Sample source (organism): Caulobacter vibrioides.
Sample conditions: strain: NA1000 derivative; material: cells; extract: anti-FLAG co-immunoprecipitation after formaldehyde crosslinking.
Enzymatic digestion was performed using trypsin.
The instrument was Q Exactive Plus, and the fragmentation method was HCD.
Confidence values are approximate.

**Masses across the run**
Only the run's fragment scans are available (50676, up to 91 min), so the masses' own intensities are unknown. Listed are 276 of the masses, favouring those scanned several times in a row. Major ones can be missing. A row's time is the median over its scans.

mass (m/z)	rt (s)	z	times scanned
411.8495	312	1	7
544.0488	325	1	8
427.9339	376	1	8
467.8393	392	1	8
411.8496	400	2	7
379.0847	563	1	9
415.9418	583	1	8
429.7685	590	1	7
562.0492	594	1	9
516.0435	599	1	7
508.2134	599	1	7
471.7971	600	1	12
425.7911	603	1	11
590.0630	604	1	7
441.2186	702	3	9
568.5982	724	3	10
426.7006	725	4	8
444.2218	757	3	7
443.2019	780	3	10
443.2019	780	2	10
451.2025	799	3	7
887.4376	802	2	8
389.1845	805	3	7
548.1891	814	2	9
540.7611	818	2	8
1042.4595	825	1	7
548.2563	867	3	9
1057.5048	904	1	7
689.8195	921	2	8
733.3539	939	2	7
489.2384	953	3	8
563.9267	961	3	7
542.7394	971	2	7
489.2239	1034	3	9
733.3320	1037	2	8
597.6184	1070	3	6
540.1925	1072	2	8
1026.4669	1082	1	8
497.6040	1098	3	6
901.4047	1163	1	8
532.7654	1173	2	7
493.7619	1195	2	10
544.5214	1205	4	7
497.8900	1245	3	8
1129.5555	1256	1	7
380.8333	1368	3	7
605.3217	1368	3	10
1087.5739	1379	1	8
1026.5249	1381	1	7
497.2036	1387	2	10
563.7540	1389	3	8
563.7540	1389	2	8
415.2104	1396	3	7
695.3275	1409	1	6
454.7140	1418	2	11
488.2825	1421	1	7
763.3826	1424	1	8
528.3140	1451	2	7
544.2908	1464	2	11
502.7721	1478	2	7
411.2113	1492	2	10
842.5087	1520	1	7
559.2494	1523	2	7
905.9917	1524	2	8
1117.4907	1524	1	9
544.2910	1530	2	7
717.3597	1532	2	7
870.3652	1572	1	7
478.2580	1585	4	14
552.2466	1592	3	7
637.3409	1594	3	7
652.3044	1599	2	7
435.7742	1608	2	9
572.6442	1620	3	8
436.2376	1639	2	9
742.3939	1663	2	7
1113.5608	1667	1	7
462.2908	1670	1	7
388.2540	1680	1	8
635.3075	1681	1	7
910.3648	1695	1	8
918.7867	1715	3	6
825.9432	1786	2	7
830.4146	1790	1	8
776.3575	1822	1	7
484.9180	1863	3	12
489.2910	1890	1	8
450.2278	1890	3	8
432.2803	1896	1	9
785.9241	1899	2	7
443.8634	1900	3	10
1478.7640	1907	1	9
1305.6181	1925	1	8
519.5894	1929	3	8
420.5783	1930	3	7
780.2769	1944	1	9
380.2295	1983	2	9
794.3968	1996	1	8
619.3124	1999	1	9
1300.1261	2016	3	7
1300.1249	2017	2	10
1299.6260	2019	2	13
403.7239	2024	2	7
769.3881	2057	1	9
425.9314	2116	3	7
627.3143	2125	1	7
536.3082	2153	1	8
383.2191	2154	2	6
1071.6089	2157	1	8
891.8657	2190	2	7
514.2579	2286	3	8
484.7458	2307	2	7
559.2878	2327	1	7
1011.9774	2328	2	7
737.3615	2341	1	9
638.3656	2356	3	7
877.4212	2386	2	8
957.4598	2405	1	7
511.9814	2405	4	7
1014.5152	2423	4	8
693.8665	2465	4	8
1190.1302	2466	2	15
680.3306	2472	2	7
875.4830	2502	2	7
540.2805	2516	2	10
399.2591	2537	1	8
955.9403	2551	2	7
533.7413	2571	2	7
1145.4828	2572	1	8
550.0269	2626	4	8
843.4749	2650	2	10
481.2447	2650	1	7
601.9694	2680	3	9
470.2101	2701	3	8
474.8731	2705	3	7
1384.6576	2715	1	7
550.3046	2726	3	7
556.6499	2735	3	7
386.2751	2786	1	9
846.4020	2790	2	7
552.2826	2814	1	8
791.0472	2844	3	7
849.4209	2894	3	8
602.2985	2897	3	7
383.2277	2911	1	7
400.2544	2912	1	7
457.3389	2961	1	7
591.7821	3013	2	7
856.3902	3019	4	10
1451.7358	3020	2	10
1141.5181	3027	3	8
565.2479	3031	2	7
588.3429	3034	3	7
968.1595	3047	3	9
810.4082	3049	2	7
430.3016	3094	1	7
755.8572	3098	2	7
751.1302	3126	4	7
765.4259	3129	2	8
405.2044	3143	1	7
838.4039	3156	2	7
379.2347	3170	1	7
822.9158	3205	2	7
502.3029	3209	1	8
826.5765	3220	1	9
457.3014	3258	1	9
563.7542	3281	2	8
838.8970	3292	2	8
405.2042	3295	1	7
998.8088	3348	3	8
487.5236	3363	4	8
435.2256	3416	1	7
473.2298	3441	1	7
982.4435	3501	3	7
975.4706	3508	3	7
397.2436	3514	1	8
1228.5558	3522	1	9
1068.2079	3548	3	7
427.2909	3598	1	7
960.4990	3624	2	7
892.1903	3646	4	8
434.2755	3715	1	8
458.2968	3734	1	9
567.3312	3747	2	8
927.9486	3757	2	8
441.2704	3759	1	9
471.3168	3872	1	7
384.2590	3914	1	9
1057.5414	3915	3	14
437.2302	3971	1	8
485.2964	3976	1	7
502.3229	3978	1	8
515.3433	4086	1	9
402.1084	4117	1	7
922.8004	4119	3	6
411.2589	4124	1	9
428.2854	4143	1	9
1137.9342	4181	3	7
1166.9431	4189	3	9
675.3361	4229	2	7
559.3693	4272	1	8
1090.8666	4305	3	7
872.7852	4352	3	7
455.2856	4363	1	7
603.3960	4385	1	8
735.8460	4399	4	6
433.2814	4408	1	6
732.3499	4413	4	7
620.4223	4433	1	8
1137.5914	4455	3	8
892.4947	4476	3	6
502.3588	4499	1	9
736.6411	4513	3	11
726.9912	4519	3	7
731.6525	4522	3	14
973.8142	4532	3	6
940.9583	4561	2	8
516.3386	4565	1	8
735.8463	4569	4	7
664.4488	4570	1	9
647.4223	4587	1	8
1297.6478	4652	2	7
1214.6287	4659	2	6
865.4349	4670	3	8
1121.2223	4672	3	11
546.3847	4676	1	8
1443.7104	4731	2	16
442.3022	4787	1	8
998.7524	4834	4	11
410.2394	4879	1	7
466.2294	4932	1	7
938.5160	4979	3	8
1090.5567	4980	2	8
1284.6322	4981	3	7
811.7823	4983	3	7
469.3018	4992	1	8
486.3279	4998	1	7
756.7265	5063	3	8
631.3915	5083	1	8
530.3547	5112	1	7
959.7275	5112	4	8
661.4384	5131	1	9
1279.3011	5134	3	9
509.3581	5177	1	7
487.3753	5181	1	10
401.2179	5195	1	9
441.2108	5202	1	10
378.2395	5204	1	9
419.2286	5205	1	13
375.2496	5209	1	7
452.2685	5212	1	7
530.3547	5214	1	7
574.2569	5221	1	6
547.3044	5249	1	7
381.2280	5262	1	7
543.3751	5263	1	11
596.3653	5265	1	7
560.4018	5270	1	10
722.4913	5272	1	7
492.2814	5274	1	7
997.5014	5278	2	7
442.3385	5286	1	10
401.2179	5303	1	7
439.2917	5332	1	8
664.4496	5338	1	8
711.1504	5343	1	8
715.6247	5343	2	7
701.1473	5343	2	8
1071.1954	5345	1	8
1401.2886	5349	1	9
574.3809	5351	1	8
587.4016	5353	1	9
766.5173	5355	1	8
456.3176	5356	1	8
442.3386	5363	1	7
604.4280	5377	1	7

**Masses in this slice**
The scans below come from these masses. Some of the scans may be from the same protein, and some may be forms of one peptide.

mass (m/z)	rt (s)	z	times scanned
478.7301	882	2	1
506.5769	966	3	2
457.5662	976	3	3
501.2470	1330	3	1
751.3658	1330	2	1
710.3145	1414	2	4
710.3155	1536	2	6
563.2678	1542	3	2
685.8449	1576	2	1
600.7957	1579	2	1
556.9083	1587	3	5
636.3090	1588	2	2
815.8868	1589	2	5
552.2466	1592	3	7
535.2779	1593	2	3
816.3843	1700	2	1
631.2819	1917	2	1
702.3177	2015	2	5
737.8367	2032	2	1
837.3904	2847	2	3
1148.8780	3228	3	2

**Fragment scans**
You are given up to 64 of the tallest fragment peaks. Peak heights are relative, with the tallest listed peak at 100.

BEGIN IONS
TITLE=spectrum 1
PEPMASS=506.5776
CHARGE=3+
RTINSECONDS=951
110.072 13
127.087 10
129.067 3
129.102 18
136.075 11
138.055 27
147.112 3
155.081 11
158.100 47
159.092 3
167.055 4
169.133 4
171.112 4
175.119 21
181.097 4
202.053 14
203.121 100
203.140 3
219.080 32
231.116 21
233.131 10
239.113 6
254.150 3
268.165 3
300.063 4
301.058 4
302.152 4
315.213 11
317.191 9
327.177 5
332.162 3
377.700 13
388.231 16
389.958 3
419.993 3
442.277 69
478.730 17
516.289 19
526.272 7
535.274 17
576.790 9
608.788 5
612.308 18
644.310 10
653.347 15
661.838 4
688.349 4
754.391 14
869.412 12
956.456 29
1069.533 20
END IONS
Ions assigned: 203.121 a2, 219.080 internal-AM(+15.99), 956.456 y9, 231.116 b2, 175.119 y1, 1069.533 y10, 516.289 y5, 612.308 y12-64(2+), 478.730 y9(2+), 535.274 y10(2+), 388.231 y4, 653.347 y6, 754.391 y7, 110.072 immonium H, 377.700 y7(2+), 869.412 y8, 644.310 y12(2+), 317.191 y3, 576.790 y11-64(2+), 526.272 y10-18(2+), 239.113 internal-TH, 327.177 y6(2+), 608.788 y11(2+), 302.152 b3, 171.112 internal-VA, 332.162 internal-AM(+15.99)L
Best hit: MVAM(+15.99)LSDTHQAAAR (confidence 0.99)

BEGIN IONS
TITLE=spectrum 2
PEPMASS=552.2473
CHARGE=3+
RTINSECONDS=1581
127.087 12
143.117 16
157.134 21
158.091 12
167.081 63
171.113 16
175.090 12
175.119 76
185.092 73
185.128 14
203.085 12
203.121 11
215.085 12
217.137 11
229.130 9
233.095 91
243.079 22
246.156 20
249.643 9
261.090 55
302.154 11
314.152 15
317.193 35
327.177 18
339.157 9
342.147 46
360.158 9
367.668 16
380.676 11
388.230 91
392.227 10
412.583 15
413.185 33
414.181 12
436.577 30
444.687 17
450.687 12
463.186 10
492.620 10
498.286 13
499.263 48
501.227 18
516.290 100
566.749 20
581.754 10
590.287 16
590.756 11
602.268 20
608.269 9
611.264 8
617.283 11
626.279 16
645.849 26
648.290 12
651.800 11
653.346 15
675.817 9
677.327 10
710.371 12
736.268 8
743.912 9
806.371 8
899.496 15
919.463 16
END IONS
Against scan 1, the neutral mass is about 137.01 Da heavier. Shared peaks include that scan's y1, y3, y4, y5, y6 and y6(2+).
Ions assigned: 516.290 y5, 388.230 y4, 233.095 a2, 175.119 y1, 261.090 b2, 499.263 y5-17, 342.147 b3-18, 317.193 y3, 413.185 b4-18, 243.079 b2-18, 246.156 y2, 327.177 y6(2+), 171.113 internal-VA, 143.117 internal-VA-28, 653.346 y6, 648.290 y12(2+), 203.085 internal-AM, 175.090 internal-AM-28, 158.091 y1-17, 302.154 internal-MVA, 229.130 y2-17, 360.158 b3
Best hit: EMVAMLSDTHQAAAR + an aluminium ion in place of three protons (+23.958 Da) (site open) (confidence 0.90)

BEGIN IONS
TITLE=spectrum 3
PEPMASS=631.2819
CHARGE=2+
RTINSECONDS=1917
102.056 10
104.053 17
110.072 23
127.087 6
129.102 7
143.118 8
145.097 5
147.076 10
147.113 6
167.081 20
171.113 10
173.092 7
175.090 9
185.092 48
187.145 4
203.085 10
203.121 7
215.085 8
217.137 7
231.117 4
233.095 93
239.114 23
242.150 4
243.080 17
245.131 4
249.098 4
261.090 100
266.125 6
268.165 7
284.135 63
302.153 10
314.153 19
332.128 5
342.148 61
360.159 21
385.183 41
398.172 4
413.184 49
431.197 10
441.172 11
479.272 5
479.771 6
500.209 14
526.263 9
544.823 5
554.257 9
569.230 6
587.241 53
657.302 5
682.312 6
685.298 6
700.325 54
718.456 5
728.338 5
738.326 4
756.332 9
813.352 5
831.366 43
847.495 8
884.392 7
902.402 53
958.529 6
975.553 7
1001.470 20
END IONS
Ions assigned: 261.090 b2, 233.095 a2, 284.135 y2, 342.148 b3-18, 700.325 y6, 587.241 y5, 902.402 y8, 413.184 b4-18, 831.366 y7, 385.183 y3, 239.114 internal-TH, 110.072 immonium H, 360.159 b3, 1001.470 y9, 104.053 immonium M, 243.080 b2-18, 500.209 y4, 441.172 internal-SDTH, 102.056 a1, 203.085 internal-AM, 171.113 internal-VA, 431.197 b4, 302.153 internal-MVA, 147.076 y1, 175.090 internal-AM-28, 143.118 internal-VA-28, 203.121 internal-MV-28, 217.137 internal-ML-28, 884.392 y8-18, 569.230 y5-18, 682.312 y6-18, 266.125 y2-18, 813.352 y7-18, 245.131 internal-ML, 231.117 internal-MV
Best hit: EMVAMLSDTHQ (confidence 0.99)

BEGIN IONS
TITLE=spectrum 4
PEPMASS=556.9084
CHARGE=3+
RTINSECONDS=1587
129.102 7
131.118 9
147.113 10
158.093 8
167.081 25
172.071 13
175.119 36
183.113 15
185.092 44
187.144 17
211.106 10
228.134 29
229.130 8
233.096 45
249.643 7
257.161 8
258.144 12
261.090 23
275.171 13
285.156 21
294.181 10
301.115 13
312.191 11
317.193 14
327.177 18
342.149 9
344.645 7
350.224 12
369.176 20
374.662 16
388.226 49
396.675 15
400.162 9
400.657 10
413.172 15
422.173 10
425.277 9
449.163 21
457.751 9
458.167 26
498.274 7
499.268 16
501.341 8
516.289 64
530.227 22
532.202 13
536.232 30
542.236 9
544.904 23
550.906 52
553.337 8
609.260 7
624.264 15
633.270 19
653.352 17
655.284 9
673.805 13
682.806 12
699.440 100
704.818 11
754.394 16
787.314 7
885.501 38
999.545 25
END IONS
Against scan 2, this peptide measures about 13.98 Da heavier. Recurring here: that scan's b2, y1, y3, y4, y5, y6 and y6(2+). Moved by the same mass, divided by the ion's charge: scan 2's y12(2+) to 655.284.
Ions assigned: 516.289 y5, 550.906 parent-18(3+), 388.226 y4, 233.096 a2, 175.119 y1, 261.090 b2, 327.177 y6(2+), 653.352 y6, 754.394 y7, 317.193 y3, 704.818 y13(2+), 655.284 y12(2+), 342.149 b3-18, 229.130 y2-17, 158.093 y1-17
Best hit: EMVAMLSDTHQAAAR with a calcium ion in place of two protons (+37.947 Da); the site is not settled (confidence 0.90)

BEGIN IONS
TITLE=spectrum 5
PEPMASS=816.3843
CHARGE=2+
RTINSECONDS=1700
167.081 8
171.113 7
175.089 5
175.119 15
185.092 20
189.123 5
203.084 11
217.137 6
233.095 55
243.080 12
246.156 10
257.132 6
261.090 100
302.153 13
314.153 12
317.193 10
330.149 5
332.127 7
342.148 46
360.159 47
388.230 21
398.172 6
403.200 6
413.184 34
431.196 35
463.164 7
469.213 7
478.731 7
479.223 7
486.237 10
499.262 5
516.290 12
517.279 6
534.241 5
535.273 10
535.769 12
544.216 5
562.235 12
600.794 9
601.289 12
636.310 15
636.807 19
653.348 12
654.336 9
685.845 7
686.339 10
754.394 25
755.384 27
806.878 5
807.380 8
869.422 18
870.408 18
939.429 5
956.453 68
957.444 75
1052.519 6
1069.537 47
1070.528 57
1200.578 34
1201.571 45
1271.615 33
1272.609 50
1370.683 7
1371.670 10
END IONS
Ions assigned: 261.090 b2, 956.453 y9, 233.095 a2, 1272.609 y12+i, 360.159 b3, 1069.537 y10, 342.148 b3-18, 431.196 b4, 413.184 b4-18, 1200.578 y11, 1271.615 y12, 754.394 y7, 388.230 y4, 636.807 y12(2+)+i, 869.422 y8, 175.119 y1, 636.310 y12(2+), 302.153 internal-MVA, 516.290 y5, 243.080 b2-18, 562.235 b5, 653.348 y6, 203.084 internal-AM, 535.273 y10(2+), 317.193 y3, 246.156 y2, 600.794 y11(2+), 807.380 parent-17(2+), 685.845 y13(2+), 478.731 y9(2+), 171.113 internal-VA, 1370.683 y13, 403.200 a4, 1052.519 y10-17, 534.241 a5, 499.262 y5-17, 939.429 y9-17, 806.878 parent-18(2+), 175.089 internal-AM-28
Best hit: EMVAMLSDTHQAAAR via the M+1 peak (confidence 0.85)

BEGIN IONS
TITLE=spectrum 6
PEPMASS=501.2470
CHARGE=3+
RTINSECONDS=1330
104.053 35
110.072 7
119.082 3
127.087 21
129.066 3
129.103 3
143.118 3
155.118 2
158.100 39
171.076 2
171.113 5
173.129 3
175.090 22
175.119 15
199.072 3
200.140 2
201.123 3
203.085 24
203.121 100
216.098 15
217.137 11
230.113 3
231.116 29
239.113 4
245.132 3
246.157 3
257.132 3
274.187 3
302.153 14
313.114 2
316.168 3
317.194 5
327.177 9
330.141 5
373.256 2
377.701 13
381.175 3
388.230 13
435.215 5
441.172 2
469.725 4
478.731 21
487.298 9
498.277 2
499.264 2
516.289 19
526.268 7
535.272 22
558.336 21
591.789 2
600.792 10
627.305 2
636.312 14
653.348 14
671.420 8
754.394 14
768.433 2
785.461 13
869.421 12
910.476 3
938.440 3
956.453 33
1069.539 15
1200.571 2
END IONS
Relative to scan 1, the neutral mass is about 15.99 Da lighter. Shared peaks include that scan's y6(2+), y7, y7(2+), y8, y9, y9(2+), y10 and y10(2+). Moved by the same mass, divided by the ion's charge: scan 1's y11(2+) to 600.792, y12(2+) to 636.312.
Ions assigned: 203.121 a2, 104.053 immonium M, 956.453 y9, 231.116 b2, 203.085 internal-AM, 535.272 y10(2+), 175.090 internal-AM-28, 478.731 y9(2+), 516.289 y5, 1069.539 y10, 175.119 y1, 302.153 b3, 754.394 y7, 653.348 y6, 636.312 y12(2+), 388.230 y4, 377.701 y7(2+), 869.421 y8, 217.137 internal-ML-28, 600.792 y11(2+), 327.177 y6(2+), 526.268 y10-18(2+), 110.072 immonium H, 435.215 y8(2+), 317.194 y3, 171.113 internal-VA, 469.725 y9-18(2+), 239.113 internal-TH, 245.132 internal-ML, 246.157 y2, 143.118 internal-VA-28, 201.123 internal-LS, 173.129 internal-LS-28, 938.440 y9-18, 316.168 internal-AML, 499.264 y5-17, 627.305 y12-18(2+), 441.172 internal-SDTH, 591.789 y11-18(2+), 1200.571 y11
Best hit: MVAMLSDTHQAAAR (confidence 0.99)

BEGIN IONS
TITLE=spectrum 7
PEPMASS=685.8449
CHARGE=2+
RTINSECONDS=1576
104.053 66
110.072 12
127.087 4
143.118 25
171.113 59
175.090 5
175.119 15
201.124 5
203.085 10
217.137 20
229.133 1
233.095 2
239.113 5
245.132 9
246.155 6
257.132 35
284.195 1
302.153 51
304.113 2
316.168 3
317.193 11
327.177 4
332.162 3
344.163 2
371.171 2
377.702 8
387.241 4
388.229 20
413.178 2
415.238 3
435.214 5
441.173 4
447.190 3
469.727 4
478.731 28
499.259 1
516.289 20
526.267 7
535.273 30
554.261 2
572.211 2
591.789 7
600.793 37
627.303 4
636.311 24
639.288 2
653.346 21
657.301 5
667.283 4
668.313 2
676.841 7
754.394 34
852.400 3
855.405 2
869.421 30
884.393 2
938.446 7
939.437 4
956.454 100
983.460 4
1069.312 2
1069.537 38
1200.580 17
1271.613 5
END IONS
Relative to scan 6, this peptide measures about 131.04 Da lighter. Recurring here: that scan's y8(2+), y9, y9(2+), y10, y10(2+), y11, y11(2+) and y12(2+). Moved by the same mass: that scan's b3 to 171.113 (b2 here).
Ions assigned: 956.454 y9, 104.053 immonium M, 171.113 b2, 302.153 b3, 1069.537 y10, 600.793 y11(2+), 754.394 y7, 535.273 y10(2+), 869.421 y8, 478.731 y9(2+), 143.118 a2, 636.311 y12(2+), 653.346 y6, 388.229 y4, 516.289 y5, 217.137 internal-ML-28, 1200.580 y11, 175.119 y1, 110.072 immonium H, 317.193 y3, 203.085 internal-AM, 245.132 internal-ML, 377.702 y7(2+), 938.446 y9-18, 526.267 y10-18(2+), 591.789 y11-18(2+), 676.841 parent-18(2+), 246.155 y2, 1271.613 y12, 239.113 internal-TH, 435.214 y8(2+), 175.090 internal-AM-28, 201.124 internal-LS, 387.241 a4, 441.173 internal-SDTH, 627.303 y12-18(2+), 327.177 y6(2+), 469.727 y9-18(2+), 983.460 b9, 316.168 internal-AML, 415.238 b4, 852.400 y8-17, 332.162 internal-MLS, 447.190 internal-MLSD, 304.113 internal-SDT, 554.261 b11-18(2+), 855.405 b8, 229.133 y2-17, 499.259 y5-17
Best hit: VAMLSDTHQAAAR (confidence 0.99)

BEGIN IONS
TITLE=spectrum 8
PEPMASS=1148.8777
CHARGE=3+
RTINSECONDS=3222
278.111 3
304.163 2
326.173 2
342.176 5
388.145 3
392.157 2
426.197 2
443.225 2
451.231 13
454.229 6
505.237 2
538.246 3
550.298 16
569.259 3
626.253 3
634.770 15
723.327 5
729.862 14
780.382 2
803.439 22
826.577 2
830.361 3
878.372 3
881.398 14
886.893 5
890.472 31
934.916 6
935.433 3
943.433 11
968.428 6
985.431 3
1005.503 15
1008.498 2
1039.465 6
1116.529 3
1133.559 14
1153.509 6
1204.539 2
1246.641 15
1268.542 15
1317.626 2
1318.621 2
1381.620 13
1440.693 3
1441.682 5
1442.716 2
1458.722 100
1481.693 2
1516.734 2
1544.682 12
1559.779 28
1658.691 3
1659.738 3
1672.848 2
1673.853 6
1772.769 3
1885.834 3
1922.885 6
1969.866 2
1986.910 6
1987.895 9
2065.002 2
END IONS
Ions assigned: 1458.722 y13, 890.472 y8, 1559.779 y14, 803.439 y7, 550.298 y4, 634.770 b12(2+), 1246.641 y11, 1005.503 y9, 1268.542 b12, 729.862 y13(2+), 1133.559 y10, 881.398 b8, 1381.620 b13, 451.231 y3, 1544.682 b14, 943.433 b17(2+), 1986.910 b18, 454.229 internal-PDLQ, 1153.509 b11, 934.916 b17-17(2+), 968.428 b9, 1039.465 b10, 723.327 b6, 886.893 b16(2+), 342.176 internal-NNL, 1441.682 y13-17, 1885.834 b17, 569.259 internal-PDLQD, 878.372 b16-17(2+), 626.253 b12-17(2+), 1772.769 b16, 1116.529 y10-17, 985.431 b18-17(2+), 388.145 internal-SAND, 538.246 b4, 1969.866 b18-17, 1672.848 y15, 1318.621 b13-64+i, 780.382 y14(2+), 1317.626 b13-64, 392.157 internal-YNN, 1204.539 b12-64, 304.163 y2, 326.173 internal-PDL, 443.225 internal-NNLT
Best hit: M(+15.99)AYRANSASANDLYNNLTPDLQDSPGVVFER (confidence 0.99)

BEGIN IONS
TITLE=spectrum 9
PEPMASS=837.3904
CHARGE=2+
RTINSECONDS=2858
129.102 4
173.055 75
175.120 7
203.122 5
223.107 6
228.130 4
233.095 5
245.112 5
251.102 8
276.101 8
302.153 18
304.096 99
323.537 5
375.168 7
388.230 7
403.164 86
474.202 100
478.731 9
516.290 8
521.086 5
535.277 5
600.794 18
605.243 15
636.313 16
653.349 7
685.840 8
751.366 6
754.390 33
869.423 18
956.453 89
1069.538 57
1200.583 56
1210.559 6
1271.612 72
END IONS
Against scan 4, this peptide measures about 5.06 Da heavier. Shared peaks include that scan's y1, y4, y5, y6 and y7.
Ions assigned: 474.202 b4, 304.096 b2, 956.453 y9, 403.164 b3, 173.055 b1, 1271.612 y12, 1069.538 y10, 1200.583 y11, 754.390 y7, 302.153 internal-MVA, 600.794 y11(2+), 869.423 y8, 636.313 y12(2+), 605.243 b5, 478.731 y9(2+), 276.101 a2, 685.840 y13(2+), 516.290 y5, 653.349 y6, 388.230 y4, 175.120 y1, 375.168 a3, 751.366 y14(2+), 535.277 y10(2+)
Best hit: (+43.01)-EMVAMLSDTHQAAAR (confidence 0.90)

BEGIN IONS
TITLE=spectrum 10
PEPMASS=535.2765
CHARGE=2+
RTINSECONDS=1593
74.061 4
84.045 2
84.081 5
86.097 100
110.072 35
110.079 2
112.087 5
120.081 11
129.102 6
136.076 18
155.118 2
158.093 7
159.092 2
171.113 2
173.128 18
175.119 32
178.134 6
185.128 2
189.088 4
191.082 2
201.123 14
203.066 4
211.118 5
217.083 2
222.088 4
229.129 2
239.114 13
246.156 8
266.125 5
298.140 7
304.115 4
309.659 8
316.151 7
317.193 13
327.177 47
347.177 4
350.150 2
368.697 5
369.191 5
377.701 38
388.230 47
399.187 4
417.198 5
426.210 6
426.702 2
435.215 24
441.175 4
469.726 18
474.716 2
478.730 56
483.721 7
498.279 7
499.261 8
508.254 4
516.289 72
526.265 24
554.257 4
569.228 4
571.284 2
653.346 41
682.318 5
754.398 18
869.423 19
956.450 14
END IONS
Against scan 7, this peptide measures about 301.14 Da lighter. The peaks in common include that scan's y6, y6(2+), y7, y7(2+), y8, y8(2+), y9 and y9(2+). Shifted by that mass: that scan's b8 to 554.257 (b5 here), b9 to 682.318 (b6 here).
Ions assigned: 86.097 immonium L/I, 516.289 y5, 478.730 y9(2+), 388.230 y4, 327.177 y6(2+), 653.346 y6, 377.701 y7(2+), 110.072 immonium H, 175.119 y1, 526.265 parent-18(2+), 435.215 y8(2+), 869.423 y8, 469.726 y9-18(2+), 173.128 a2, 754.398 y7, 956.450 y9, 201.123 b2, 317.193 y3, 239.114 internal-TH, 499.261 y5-17, 246.156 y2, 316.151 b3, 298.140 b3-18, 158.093 y1-17, 426.210 y8-18(2+), 112.087 immonium R-17, 368.697 y7-18(2+), 266.125 internal-HQ, 682.318 b6, 369.191 y7-17(2+), 211.118 internal-TH-28, 417.198 b4, 554.257 b5, 203.066 internal-SD, 74.061 immonium T, 304.115 internal-SDT, 189.088 internal-DT-28, 441.175 internal-SDTH, 399.187 b4-18, 426.702 y8-17(2+), 217.083 internal-DT, 229.129 y2-17, 84.045 immonium Q-17
Best hit: LSDTHQAAAR (confidence 0.90)

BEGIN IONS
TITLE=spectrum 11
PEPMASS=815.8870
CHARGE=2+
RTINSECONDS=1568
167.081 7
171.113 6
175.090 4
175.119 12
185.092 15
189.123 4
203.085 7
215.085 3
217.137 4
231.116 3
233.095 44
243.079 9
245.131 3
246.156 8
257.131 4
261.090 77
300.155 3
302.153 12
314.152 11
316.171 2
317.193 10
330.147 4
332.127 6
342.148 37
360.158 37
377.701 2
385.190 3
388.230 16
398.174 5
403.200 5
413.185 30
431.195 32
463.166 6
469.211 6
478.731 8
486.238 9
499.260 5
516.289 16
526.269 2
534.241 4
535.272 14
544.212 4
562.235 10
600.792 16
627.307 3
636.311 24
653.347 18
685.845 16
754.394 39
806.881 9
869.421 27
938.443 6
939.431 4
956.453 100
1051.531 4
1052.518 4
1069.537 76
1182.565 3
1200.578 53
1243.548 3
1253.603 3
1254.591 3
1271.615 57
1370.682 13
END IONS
Relative to scan 2, the neutral mass is about 23.96 Da lighter. The peaks in common include scan 2's b2, b3, y1, y2, y3, y4, y5 and y6. Moved by the same mass, divided by the ion's charge: scan 2's y12(2+) to 636.311.
Ions assigned: 956.453 y9, 261.090 b2, 1069.537 y10, 1271.615 y12, 1200.578 y11, 233.095 a2, 754.394 y7, 342.148 b3-18, 360.158 b3, 431.195 b4, 413.185 b4-18, 869.421 y8, 636.311 y12(2+), 653.347 y6, 600.792 y11(2+), 388.230 y4, 685.845 y13(2+), 516.289 y5, 535.272 y10(2+), 1370.682 y13, 302.153 internal-MVA, 175.119 y1, 317.193 y3, 562.235 b5, 243.079 b2-18, 806.881 parent-18(2+), 246.156 y2, 478.731 y9(2+), 203.085 internal-AM, 938.443 y9-18, 171.113 internal-VA, 499.260 y5-17, 403.200 a4, 175.090 internal-AM-28, 217.137 internal-ML-28, 1051.531 y10-18, 939.431 y9-17, 1052.518 y10-17, 534.241 a5, 231.116 internal-MV, 627.307 y12-18(2+), 1254.591 y12-17, 1253.603 y12-18, 1182.565 y11-18, 245.131 internal-ML, 1243.548 b11, 526.269 y10-18(2+), 316.171 internal-AML, 377.701 y7(2+)
Best hit: EMVAMLSDTHQAAAR (confidence 0.99)

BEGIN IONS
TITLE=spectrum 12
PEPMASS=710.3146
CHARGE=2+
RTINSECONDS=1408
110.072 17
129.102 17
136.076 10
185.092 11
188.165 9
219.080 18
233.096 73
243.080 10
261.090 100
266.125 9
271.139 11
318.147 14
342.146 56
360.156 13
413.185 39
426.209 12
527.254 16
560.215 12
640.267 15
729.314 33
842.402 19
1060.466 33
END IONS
Compared with scan 3, the neutral mass is about 158.07 Da heavier. The peaks in common include that scan's b2 and b3. Shifted by that mass: that scan's y8 to 1060.466 (y10 here).
Ions assigned: 261.090 b2, 233.096 a2, 342.146 b3-18, 413.185 b4-18, 1060.466 y10, 729.314 y7, 842.402 y8, 219.080 internal-AM(+15.99), 110.072 immonium H, 527.254 y5, 318.147 internal-VAM(+15.99), 360.156 b3, 426.209 y4, 560.215 b5-18, 271.139 y3-18, 243.080 b2-18, 266.125 internal-HQ
Best hit: EMVAM(+15.99)LSDTHQAA (confidence 0.99)

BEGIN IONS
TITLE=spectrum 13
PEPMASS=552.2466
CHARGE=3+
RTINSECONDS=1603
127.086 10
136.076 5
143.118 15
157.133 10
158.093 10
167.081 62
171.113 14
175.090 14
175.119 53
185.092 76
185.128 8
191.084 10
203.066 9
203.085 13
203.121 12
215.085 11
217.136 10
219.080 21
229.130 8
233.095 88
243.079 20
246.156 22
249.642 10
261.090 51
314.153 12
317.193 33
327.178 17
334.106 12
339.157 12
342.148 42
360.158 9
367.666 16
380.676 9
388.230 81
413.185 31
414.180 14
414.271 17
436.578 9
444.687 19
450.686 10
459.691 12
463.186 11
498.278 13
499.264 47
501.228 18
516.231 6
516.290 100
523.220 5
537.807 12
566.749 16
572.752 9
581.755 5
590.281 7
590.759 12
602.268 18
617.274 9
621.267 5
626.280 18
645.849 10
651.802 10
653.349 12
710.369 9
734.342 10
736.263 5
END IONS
The same precursor as scan 2 and at about the same time. Shared peaks include that scan's b3, y1, y2, y3, y4, y5, y6 and y6(2+).
Ions assigned: 516.290 y5, 233.095 a2, 388.230 y4, 175.119 y1, 261.090 b2, 499.264 y5-17, 342.148 b3-18, 317.193 y3, 413.185 b4-18, 246.156 y2, 243.079 b2-18, 327.178 y6(2+), 143.118 internal-VA-28, 175.090 internal-AM-28, 171.113 internal-VA, 203.085 internal-AM, 653.349 y6, 158.093 y1-17, 360.158 b3, 229.130 y2-17
Best hit: EMVAMLSDTHQAAAR + an aluminium ion in place of three protons (+23.958 Da) (site open) (confidence 0.90)

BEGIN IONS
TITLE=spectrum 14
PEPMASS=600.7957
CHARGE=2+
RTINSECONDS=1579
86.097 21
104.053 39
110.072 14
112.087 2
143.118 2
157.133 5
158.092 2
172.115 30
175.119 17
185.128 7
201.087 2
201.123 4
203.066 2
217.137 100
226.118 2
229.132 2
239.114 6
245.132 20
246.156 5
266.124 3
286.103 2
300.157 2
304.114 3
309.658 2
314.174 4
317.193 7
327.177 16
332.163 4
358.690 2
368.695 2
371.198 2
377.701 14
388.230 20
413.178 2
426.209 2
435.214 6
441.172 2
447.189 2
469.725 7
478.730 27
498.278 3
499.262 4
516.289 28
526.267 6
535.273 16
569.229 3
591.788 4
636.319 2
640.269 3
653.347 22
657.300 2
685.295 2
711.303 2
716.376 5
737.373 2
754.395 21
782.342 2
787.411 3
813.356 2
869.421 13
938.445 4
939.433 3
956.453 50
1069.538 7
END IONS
Compared with scan 10, this peptide measures about 131.04 Da heavier. The peaks in common include scan 10's y6, y6(2+), y7, y7(2+), y8, y8(2+), y9 and y9(2+). Moved by the same mass: that scan's b2 to 332.163 (b3 here), b3 to 447.189 (b4 here), b5 to 685.295 (b6 here), b6 to 813.356 (b7 here).
Ions assigned: 217.137 a2, 956.453 y9, 104.053 immonium M, 516.289 y5, 478.730 y9(2+), 653.347 y6, 754.395 y7, 86.097 immonium L/I, 388.230 y4, 245.132 b2, 175.119 y1, 327.177 y6(2+), 535.273 y10(2+), 377.701 y7(2+), 110.072 immonium H, 869.421 y8, 1069.538 y10, 469.725 y9-18(2+), 317.193 y3, 435.214 y8(2+), 239.114 internal-TH, 526.267 y10-18(2+), 246.156 y2, 938.445 y9-18, 591.788 parent-18(2+), 332.163 b3, 499.262 y5-17, 201.123 internal-LS, 304.114 internal-SDT, 266.124 internal-HQ, 939.433 y9-17, 158.092 y1-17, 229.132 y2-17, 441.172 internal-SDTH, 203.066 internal-SD, 368.695 y7-18(2+), 657.300 a6, 685.295 b6, 112.087 immonium R-17, 286.103 internal-SDT-18, 813.356 b7, 447.189 b4, 636.319 y6-17, 426.209 y8-18(2+), 737.373 y7-17
Best hit: MLSDTHQAAAR (confidence 0.99)

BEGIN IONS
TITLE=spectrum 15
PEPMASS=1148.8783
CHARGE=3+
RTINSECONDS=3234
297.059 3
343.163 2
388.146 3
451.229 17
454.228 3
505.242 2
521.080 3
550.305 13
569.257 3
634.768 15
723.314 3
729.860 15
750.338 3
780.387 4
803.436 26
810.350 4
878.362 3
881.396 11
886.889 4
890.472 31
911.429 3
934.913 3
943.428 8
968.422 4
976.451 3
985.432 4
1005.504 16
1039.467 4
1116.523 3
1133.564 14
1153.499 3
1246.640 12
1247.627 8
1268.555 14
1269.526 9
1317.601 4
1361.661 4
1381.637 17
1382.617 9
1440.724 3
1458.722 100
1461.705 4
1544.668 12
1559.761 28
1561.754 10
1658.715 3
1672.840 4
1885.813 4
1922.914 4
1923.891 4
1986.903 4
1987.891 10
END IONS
The same precursor as scan 8 and at about the same time. The peaks in common include scan 8's y9, y10, y11, y13, y13(2+), y14, y14(2+) and y15.
Ions assigned: 1458.722 y13, 890.472 y8, 1559.761 y14, 803.436 y7, 451.229 y3, 1381.637 b13, 1005.504 y9, 729.860 y13(2+), 634.768 b12(2+), 1133.564 y10, 1268.555 b12, 550.305 y4, 1544.668 b14, 1246.640 y11, 881.396 b8, 943.428 b17(2+), 1039.467 b10, 985.432 b18-17(2+), 1672.840 y15, 886.889 b16(2+), 968.422 b9, 1361.661 y12, 780.387 y14(2+), 1986.903 b18, 810.350 b7, 1885.813 b17, 934.913 b17-17(2+), 569.257 internal-PDLQD, 1658.715 b15, 1116.523 y10-17, 454.228 internal-PDLQ, 1440.724 y13-18, 1153.499 b11, 388.146 internal-SAND, 878.362 b16-17(2+), 723.314 b6, 505.242 internal-LYNN, 343.163 internal-NDL
Best hit: M(+15.99)AYRANSASANDLYNNLTPDLQDSPGVVFER (confidence 0.99)

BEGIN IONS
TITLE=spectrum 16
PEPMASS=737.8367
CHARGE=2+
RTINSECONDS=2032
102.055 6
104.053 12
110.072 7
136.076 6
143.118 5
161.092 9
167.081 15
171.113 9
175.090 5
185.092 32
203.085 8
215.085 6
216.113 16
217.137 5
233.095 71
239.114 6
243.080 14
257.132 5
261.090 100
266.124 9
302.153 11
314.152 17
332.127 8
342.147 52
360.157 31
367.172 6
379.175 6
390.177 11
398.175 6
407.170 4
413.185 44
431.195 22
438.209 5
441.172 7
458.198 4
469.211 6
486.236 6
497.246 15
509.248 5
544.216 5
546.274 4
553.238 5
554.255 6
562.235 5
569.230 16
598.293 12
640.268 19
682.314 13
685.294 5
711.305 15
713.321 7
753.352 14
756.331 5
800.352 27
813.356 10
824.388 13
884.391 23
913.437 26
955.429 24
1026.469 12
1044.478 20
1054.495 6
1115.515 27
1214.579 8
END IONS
Relative to scan 11, the neutral mass is about 156.10 Da lighter. Recurring here: that scan's b2, b3, b4 and b5. Shifted by that mass: scan 11's y3 to 161.092 (y2 here), y6 to 497.246 (y5 here), y7 to 598.293 (y6 here), y8 to 713.321 (y7 here), y9 to 800.352 (y8 here).
Ions assigned: 261.090 b2, 233.095 a2, 342.147 b3-18, 413.185 b4-18, 360.157 b3, 1115.515 y11, 800.352 y8, 913.437 y9, 431.195 b4, 1044.478 y10, 497.246 y5, 243.080 b2-18, 1026.469 y10-18, 598.293 y6, 104.053 immonium M, 302.153 internal-MVA, 171.113 internal-VA, 161.092 y2, 266.124 internal-HQ, 1214.579 y12, 203.085 internal-AM, 441.172 internal-SDTH, 110.072 immonium H, 713.321 y7, 367.172 internal-THQ, 239.114 internal-TH, 102.055 a1, 562.235 b5, 143.118 internal-VA-28, 175.090 internal-AM-28, 438.209 internal-THQA
Best hit: EMVAMLSDTHQAAA (confidence 0.99)

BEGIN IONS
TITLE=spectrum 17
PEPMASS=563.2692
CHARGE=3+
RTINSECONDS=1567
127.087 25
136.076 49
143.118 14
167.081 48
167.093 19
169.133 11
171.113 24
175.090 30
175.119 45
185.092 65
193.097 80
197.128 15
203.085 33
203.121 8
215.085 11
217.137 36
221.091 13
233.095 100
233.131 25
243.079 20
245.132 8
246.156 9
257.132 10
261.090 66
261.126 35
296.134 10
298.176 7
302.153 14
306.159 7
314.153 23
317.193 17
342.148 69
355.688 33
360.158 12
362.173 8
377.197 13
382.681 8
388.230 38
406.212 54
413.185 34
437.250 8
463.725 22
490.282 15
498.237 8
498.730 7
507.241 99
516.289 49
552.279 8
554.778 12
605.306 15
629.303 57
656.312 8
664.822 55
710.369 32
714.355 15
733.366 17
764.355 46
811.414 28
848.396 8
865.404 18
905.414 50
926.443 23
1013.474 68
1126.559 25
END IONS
Compared with scan 11, this peptide measures about 57.03 Da heavier. Recurring here: scan 11's b2, b3, y1, y2, y3, y4 and y5. Shifted by that mass, divided by the ion's charge: scan 11's y6 to 710.369, y7 to 811.414, y7(2+) to 406.212, y8 to 926.443, y9 to 1013.474.
Ions assigned: 233.095 a2, 507.241 y9(2+), 342.148 b3-18, 1013.474 y9, 261.090 b2, 629.303 y11(2+), 664.822 y12(2+), 406.212 y7(2+), 516.289 y5, 175.119 y1, 388.230 y4, 217.137 internal-ML-28, 413.185 b4-18, 203.085 internal-AM, 355.688 y6(2+), 710.369 y6, 175.090 internal-AM-28, 811.414 y7, 1126.559 y10, 171.113 internal-VA, 926.443 y8, 463.725 y8(2+), 243.079 b2-18, 317.193 y3, 714.355 y13(2+), 302.153 internal-MVA, 143.118 internal-VA-28, 554.778 y10-18(2+), 360.158 b3, 296.134 internal-TH(+57.02), 246.156 y2, 498.237 y9-18(2+), 245.132 internal-ML, 656.312 y12-17(2+), 498.730 y9-17(2+)
Best hit: EMVAMLSDTH(+57.02)QAAAR (confidence 0.90)

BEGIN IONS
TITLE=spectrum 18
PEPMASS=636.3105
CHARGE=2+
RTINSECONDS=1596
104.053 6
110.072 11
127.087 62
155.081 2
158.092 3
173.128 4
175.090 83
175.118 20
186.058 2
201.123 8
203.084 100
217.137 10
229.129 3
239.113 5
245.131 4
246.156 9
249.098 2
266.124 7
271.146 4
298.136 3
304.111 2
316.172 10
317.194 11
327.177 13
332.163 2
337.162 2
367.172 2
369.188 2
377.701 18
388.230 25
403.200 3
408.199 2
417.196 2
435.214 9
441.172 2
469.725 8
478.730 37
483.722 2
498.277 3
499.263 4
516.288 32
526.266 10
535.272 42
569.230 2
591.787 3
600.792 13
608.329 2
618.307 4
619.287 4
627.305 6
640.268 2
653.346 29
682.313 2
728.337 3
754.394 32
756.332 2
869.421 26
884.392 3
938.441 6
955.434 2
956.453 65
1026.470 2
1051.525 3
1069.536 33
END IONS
Against scan 14, this peptide measures about 71.03 Da heavier. The peaks in common include scan 14's y7, y7(2+), y8, y8(2+), y9, y9(2+), y10 and y10(2+). Moved by the same mass: that scan's b3 to 403.200 (b4 here), b6 to 756.332 (b7 here), b7 to 884.392 (b8 here).
Ions assigned: 203.084 b2, 175.090 a2, 956.453 y9, 535.272 y10(2+), 478.730 y9(2+), 1069.536 y10, 754.394 y7, 516.288 y5, 653.346 y6, 869.421 y8, 388.230 y4, 175.118 y1, 377.701 y7(2+), 327.177 y6(2+), 600.792 y11(2+), 317.194 y3, 110.072 immonium H, 526.266 y10-18(2+), 217.137 internal-ML-28, 316.172 b3, 435.214 y8(2+), 246.156 y2, 201.123 internal-LS, 469.725 y9-18(2+), 266.124 internal-HQ, 938.441 y9-18, 627.305 parent-18(2+), 104.053 immonium M, 239.113 internal-TH, 499.263 y5-17, 245.131 internal-ML, 173.128 internal-LS-28, 158.092 y1-17, 403.200 b4, 884.392 b8, 229.129 y2-17, 591.787 y11-18(2+), 728.337 a7, 1051.525 y10-18, 408.199 internal-HQAA, 756.332 b7, 332.163 internal-MLS, 304.111 internal-SDT, 1026.470 b10, 955.434 b9, 337.162 internal-HQA, 367.172 internal-THQ, 441.172 internal-SDTH, 369.188 y7-17(2+), 417.196 internal-LSDT
Best hit: AMLSDTHQAAAR (confidence 0.99)

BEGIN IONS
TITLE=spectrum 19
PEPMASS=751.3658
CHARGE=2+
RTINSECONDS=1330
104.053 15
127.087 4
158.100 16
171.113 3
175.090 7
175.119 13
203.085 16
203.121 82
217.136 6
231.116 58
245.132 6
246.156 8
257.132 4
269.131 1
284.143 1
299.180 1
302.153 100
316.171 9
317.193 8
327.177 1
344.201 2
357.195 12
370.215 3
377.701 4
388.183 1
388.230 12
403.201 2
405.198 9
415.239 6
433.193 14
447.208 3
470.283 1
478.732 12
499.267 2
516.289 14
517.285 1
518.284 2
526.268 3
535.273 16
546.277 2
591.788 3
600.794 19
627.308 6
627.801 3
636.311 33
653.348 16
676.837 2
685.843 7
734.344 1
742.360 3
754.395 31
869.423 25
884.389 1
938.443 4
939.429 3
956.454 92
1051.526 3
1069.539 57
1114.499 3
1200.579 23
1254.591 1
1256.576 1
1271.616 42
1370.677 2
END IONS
The same neutral mass as scan 6, in a different charge state and at about the same time. Shared peaks include that scan's y8, y9, y9(2+), y10, y10(2+), y11, y11(2+) and y12(2+).
Ions assigned: 302.153 b3, 956.454 y9, 203.121 a2, 231.116 b2, 1069.539 y10, 1271.616 y12, 636.311 y12(2+), 754.395 y7, 869.423 y8, 1200.579 y11, 600.794 y11(2+), 653.348 y6, 203.085 internal-AM, 535.273 y10(2+), 104.053 immonium M, 433.193 b4, 516.289 y5, 175.119 y1, 478.732 y9(2+), 388.230 y4, 405.198 a4, 316.171 internal-AML, 317.193 y3, 246.156 y2, 175.090 internal-AM-28, 685.843 y13(2+), 627.308 y12-18(2+), 415.239 internal-VAML, 217.136 internal-ML-28, 245.132 internal-ML, 377.701 y7(2+), 938.443 y9-18, 939.429 y9-17, 591.788 y11-18(2+), 1114.499 b10, 526.268 y10-18(2+), 171.113 internal-VA, 1051.526 y10-18, 742.360 parent-18(2+), 627.801 y12-17(2+), 518.284 a5, 403.201 internal-AMLS, 676.837 y13-18(2+), 546.277 b5, 499.267 y5-17, 1370.677 y13, 1256.576 b12, 284.143 b3-18, 1254.591 y12-17, 299.180 y3-18
Best hit: MVAMLSDTHQAAAR (confidence 0.99)

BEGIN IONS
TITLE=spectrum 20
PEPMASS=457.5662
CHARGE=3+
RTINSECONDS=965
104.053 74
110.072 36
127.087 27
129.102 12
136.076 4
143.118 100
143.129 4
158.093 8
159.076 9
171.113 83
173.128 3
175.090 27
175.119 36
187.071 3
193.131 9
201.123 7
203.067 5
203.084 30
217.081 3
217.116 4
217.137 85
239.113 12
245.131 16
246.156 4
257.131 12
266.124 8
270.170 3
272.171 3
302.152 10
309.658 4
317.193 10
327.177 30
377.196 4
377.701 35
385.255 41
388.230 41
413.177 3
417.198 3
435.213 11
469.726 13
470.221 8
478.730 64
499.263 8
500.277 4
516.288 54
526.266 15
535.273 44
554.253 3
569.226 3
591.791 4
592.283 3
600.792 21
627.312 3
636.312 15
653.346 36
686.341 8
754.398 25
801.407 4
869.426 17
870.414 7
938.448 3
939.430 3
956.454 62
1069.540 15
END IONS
Same neutral mass as scan 7, in a different charge state, but 10 min earlier. Shared peaks include that scan's y8, y8(2+), y9, y9(2+), y10, y10(2+), y11(2+) and y12(2+).
Ions assigned: 143.118 a2, 217.137 internal-ML-28, 171.113 b2, 104.053 immonium M, 478.730 y9(2+), 956.454 y9, 516.288 y5, 535.273 y10(2+), 388.230 y4, 653.346 y6, 175.119 y1, 110.072 immonium H, 377.701 y7(2+), 203.084 internal-AM, 327.177 y6(2+), 175.090 internal-AM-28, 754.398 y7, 600.792 y11(2+), 869.426 y8, 245.131 internal-ML, 1069.540 y10, 636.312 y12(2+), 526.266 y10-18(2+), 469.726 y9-18(2+), 239.113 internal-TH, 435.213 y8(2+), 302.152 b3, 317.193 y3, 470.221 y9-17(2+), 266.124 internal-HQ, 499.263 y5-17, 158.093 y1-17, 201.123 internal-LS, 203.067 internal-SD, 246.156 y2, 591.791 y11-18(2+), 592.283 y11-17(2+), 627.312 y12-18(2+), 938.448 y9-18, 417.198 internal-LSDT, 939.430 y9-17, 173.128 internal-LS-28, 217.081 internal-DT
Best hit: VAMLSDTHQAAAR (confidence 0.99)

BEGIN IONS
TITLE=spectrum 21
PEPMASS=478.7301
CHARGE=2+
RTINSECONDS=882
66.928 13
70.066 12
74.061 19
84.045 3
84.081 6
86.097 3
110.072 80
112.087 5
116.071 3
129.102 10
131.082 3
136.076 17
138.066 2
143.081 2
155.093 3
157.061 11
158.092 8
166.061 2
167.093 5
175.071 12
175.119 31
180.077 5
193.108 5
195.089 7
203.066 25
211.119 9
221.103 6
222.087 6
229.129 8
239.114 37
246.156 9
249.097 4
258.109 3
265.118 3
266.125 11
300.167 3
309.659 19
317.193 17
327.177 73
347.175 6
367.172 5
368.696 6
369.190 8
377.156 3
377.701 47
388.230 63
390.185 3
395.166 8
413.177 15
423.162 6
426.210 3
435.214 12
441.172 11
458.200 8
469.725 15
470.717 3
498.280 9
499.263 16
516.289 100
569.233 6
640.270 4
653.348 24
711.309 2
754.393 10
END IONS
Compared with scan 10, this peptide measures about 113.09 Da lighter. The peaks in common include scan 10's y3, y4, y5, y6, y6(2+), y7, y7(2+) and y8(2+). Moved by the same mass: that scan's b5 to 441.172 (b4 here), b6 to 569.233 (b5 here).
Ions assigned: 516.289 y5, 110.072 immonium H, 327.177 y6(2+), 388.230 y4, 377.701 y7(2+), 239.114 internal-TH, 175.119 y1, 203.066 b2, 653.348 y6, 74.061 immonium T, 317.193 y3, 499.263 y5-17, 469.725 parent-18(2+), 413.177 a4, 175.071 a2, 435.214 y8(2+), 441.172 b4, 266.125 internal-HQ, 754.393 y7, 211.119 internal-TH-28, 246.156 y2, 369.190 y7-17(2+), 158.092 y1-17, 229.129 y2-17, 569.233 b5, 423.162 b4-18, 368.696 y7-18(2+), 221.103 internal-TH-18, 112.087 immonium R-17, 367.172 internal-THQ, 640.270 b6, 426.210 y8-18(2+), 300.167 y3-17, 84.045 immonium Q-17, 143.081 internal-AA, 711.309 b7
Best hit: SDTHQAAAR (confidence 0.99)

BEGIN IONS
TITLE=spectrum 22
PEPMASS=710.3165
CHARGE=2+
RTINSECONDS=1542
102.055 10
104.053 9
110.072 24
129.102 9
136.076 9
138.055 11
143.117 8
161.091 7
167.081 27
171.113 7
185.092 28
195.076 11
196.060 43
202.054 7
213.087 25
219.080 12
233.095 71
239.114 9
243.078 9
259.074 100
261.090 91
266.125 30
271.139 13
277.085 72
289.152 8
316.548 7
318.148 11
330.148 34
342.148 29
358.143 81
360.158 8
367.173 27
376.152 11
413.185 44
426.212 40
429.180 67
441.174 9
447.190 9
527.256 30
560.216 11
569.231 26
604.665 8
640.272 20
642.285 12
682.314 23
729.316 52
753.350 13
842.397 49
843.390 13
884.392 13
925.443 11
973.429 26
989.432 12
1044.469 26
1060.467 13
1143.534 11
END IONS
Same precursor as scan 12, but 2 min later. A modification may sit on another residue here, which would move the fragments between the two sites. Shared peaks include that scan's y4, y5, y7 and y8.
Ions assigned: 259.074 b2-18, 358.143 b3-18, 277.085 b2, 429.180 b4-18, 729.316 y7, 842.397 y8, 413.185 y8-17(2+), 426.212 y4, 266.125 internal-HQ, 527.256 y5, 367.173 internal-THQ, 1044.469 y10, 973.429 y9, 213.087 b2-64, 110.072 immonium H, 271.139 y3-18, 642.285 y6, 560.216 b5-18, 318.148 internal-M(+15.99)VA, 376.152 b3, 1143.534 y11, 102.055 a1, 239.114 internal-TH, 447.190 b4, 441.174 internal-SDTH, 104.053 immonium M, 289.152 y3, 143.117 internal-VA-28, 161.091 y2, 171.113 internal-VA
Best hit: EM(+15.99)VAMLSDTHQAA (confidence 0.95)

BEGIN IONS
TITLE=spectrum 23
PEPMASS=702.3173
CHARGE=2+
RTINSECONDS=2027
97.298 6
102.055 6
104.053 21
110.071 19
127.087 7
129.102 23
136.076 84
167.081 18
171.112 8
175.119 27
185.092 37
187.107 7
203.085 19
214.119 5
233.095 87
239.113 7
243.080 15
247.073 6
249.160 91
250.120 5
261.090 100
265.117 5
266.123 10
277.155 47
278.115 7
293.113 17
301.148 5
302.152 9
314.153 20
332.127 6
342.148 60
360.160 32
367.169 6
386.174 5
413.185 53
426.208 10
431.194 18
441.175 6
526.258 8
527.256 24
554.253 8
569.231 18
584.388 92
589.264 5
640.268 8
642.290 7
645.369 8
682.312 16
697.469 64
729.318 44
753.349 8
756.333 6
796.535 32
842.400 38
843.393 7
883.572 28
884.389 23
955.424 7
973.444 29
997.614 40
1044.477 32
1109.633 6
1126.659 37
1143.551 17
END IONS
Compared with scan 12, the neutral mass is about 15.99 Da lighter. The peaks in common include that scan's b2, b3, y4, y5, y7 and y8. Shifted by that mass: scan 12's y10 to 1044.477.
Ions assigned: 261.090 b2, 233.095 a2, 342.148 b3-18, 413.185 b4-18, 729.318 y7, 842.400 y8, 360.160 b3, 1044.477 y10, 973.444 y9, 527.256 y5, 104.053 immonium M, 203.085 internal-AM, 110.071 immonium H, 431.194 b4, 1143.551 y11, 243.080 b2-18, 266.123 internal-HQ, 426.208 y4, 302.152 internal-MVA, 171.112 internal-VA, 955.424 y9-18, 239.113 internal-TH, 642.290 y6, 102.055 a1, 441.175 internal-SDTH
Best hit: EMVAMLSDTHQAA (confidence 0.99)

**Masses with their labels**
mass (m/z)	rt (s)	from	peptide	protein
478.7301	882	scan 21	SDTHQAAAR	sdpA
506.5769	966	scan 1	MVAM(+15.99)LSDTHQAAAR	sdpA
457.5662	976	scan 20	VAMLSDTHQAAAR	sdpA
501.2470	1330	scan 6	MVAMLSDTHQAAAR	sdpA
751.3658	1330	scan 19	MVAMLSDTHQAAAR	sdpA
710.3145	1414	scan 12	EMVAM(+15.99)LSDTHQAA	sdpA
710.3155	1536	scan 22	EM(+15.99)VAMLSDTHQAA	sdpA
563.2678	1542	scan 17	EMVAMLSDTH(+57.02)QAAAR	sdpA
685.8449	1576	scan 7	VAMLSDTHQAAAR	sdpA
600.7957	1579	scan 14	MLSDTHQAAAR	sdpA
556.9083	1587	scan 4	EMVAMLSDTHQAAAR with a calcium ion in place of two protons (+37.947 Da); the site is not settled	sdpA
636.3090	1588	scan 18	AMLSDTHQAAAR	sdpA
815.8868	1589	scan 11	EMVAMLSDTHQAAAR	sdpA
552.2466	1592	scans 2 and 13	EMVAMLSDTHQAAAR with an aluminium ion in place of three protons (+23.958 Da) (unlocalised)	sdpA
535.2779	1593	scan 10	LSDTHQAAAR	sdpA
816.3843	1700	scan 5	EMVAMLSDTHQAAAR via the M+1 peak	sdpA
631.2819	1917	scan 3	EMVAMLSDTHQ	sdpA
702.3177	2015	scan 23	EMVAMLSDTHQAA	sdpA
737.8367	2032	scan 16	EMVAMLSDTHQAAA	sdpA
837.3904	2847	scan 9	(+43.01)-EMVAMLSDTHQAAAR	sdpA
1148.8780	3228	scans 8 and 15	M(+15.99)AYRANSASANDLYNNLTPDLQDSPGVVFER	sdpA

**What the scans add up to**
- Scans 1, 2, 3, 4, 5, 6, 7, 8, 9, 10, 11, 12, 13, 14, 15, 16, 17, 18, 19, 20, 21, 22 and 23: 11 peptides of Soluble lytic murein transglycosylase SdpA (sdpA, A0A0H3C7P1). These scans cover residues 224-238 and 241-271 of its 699 residues.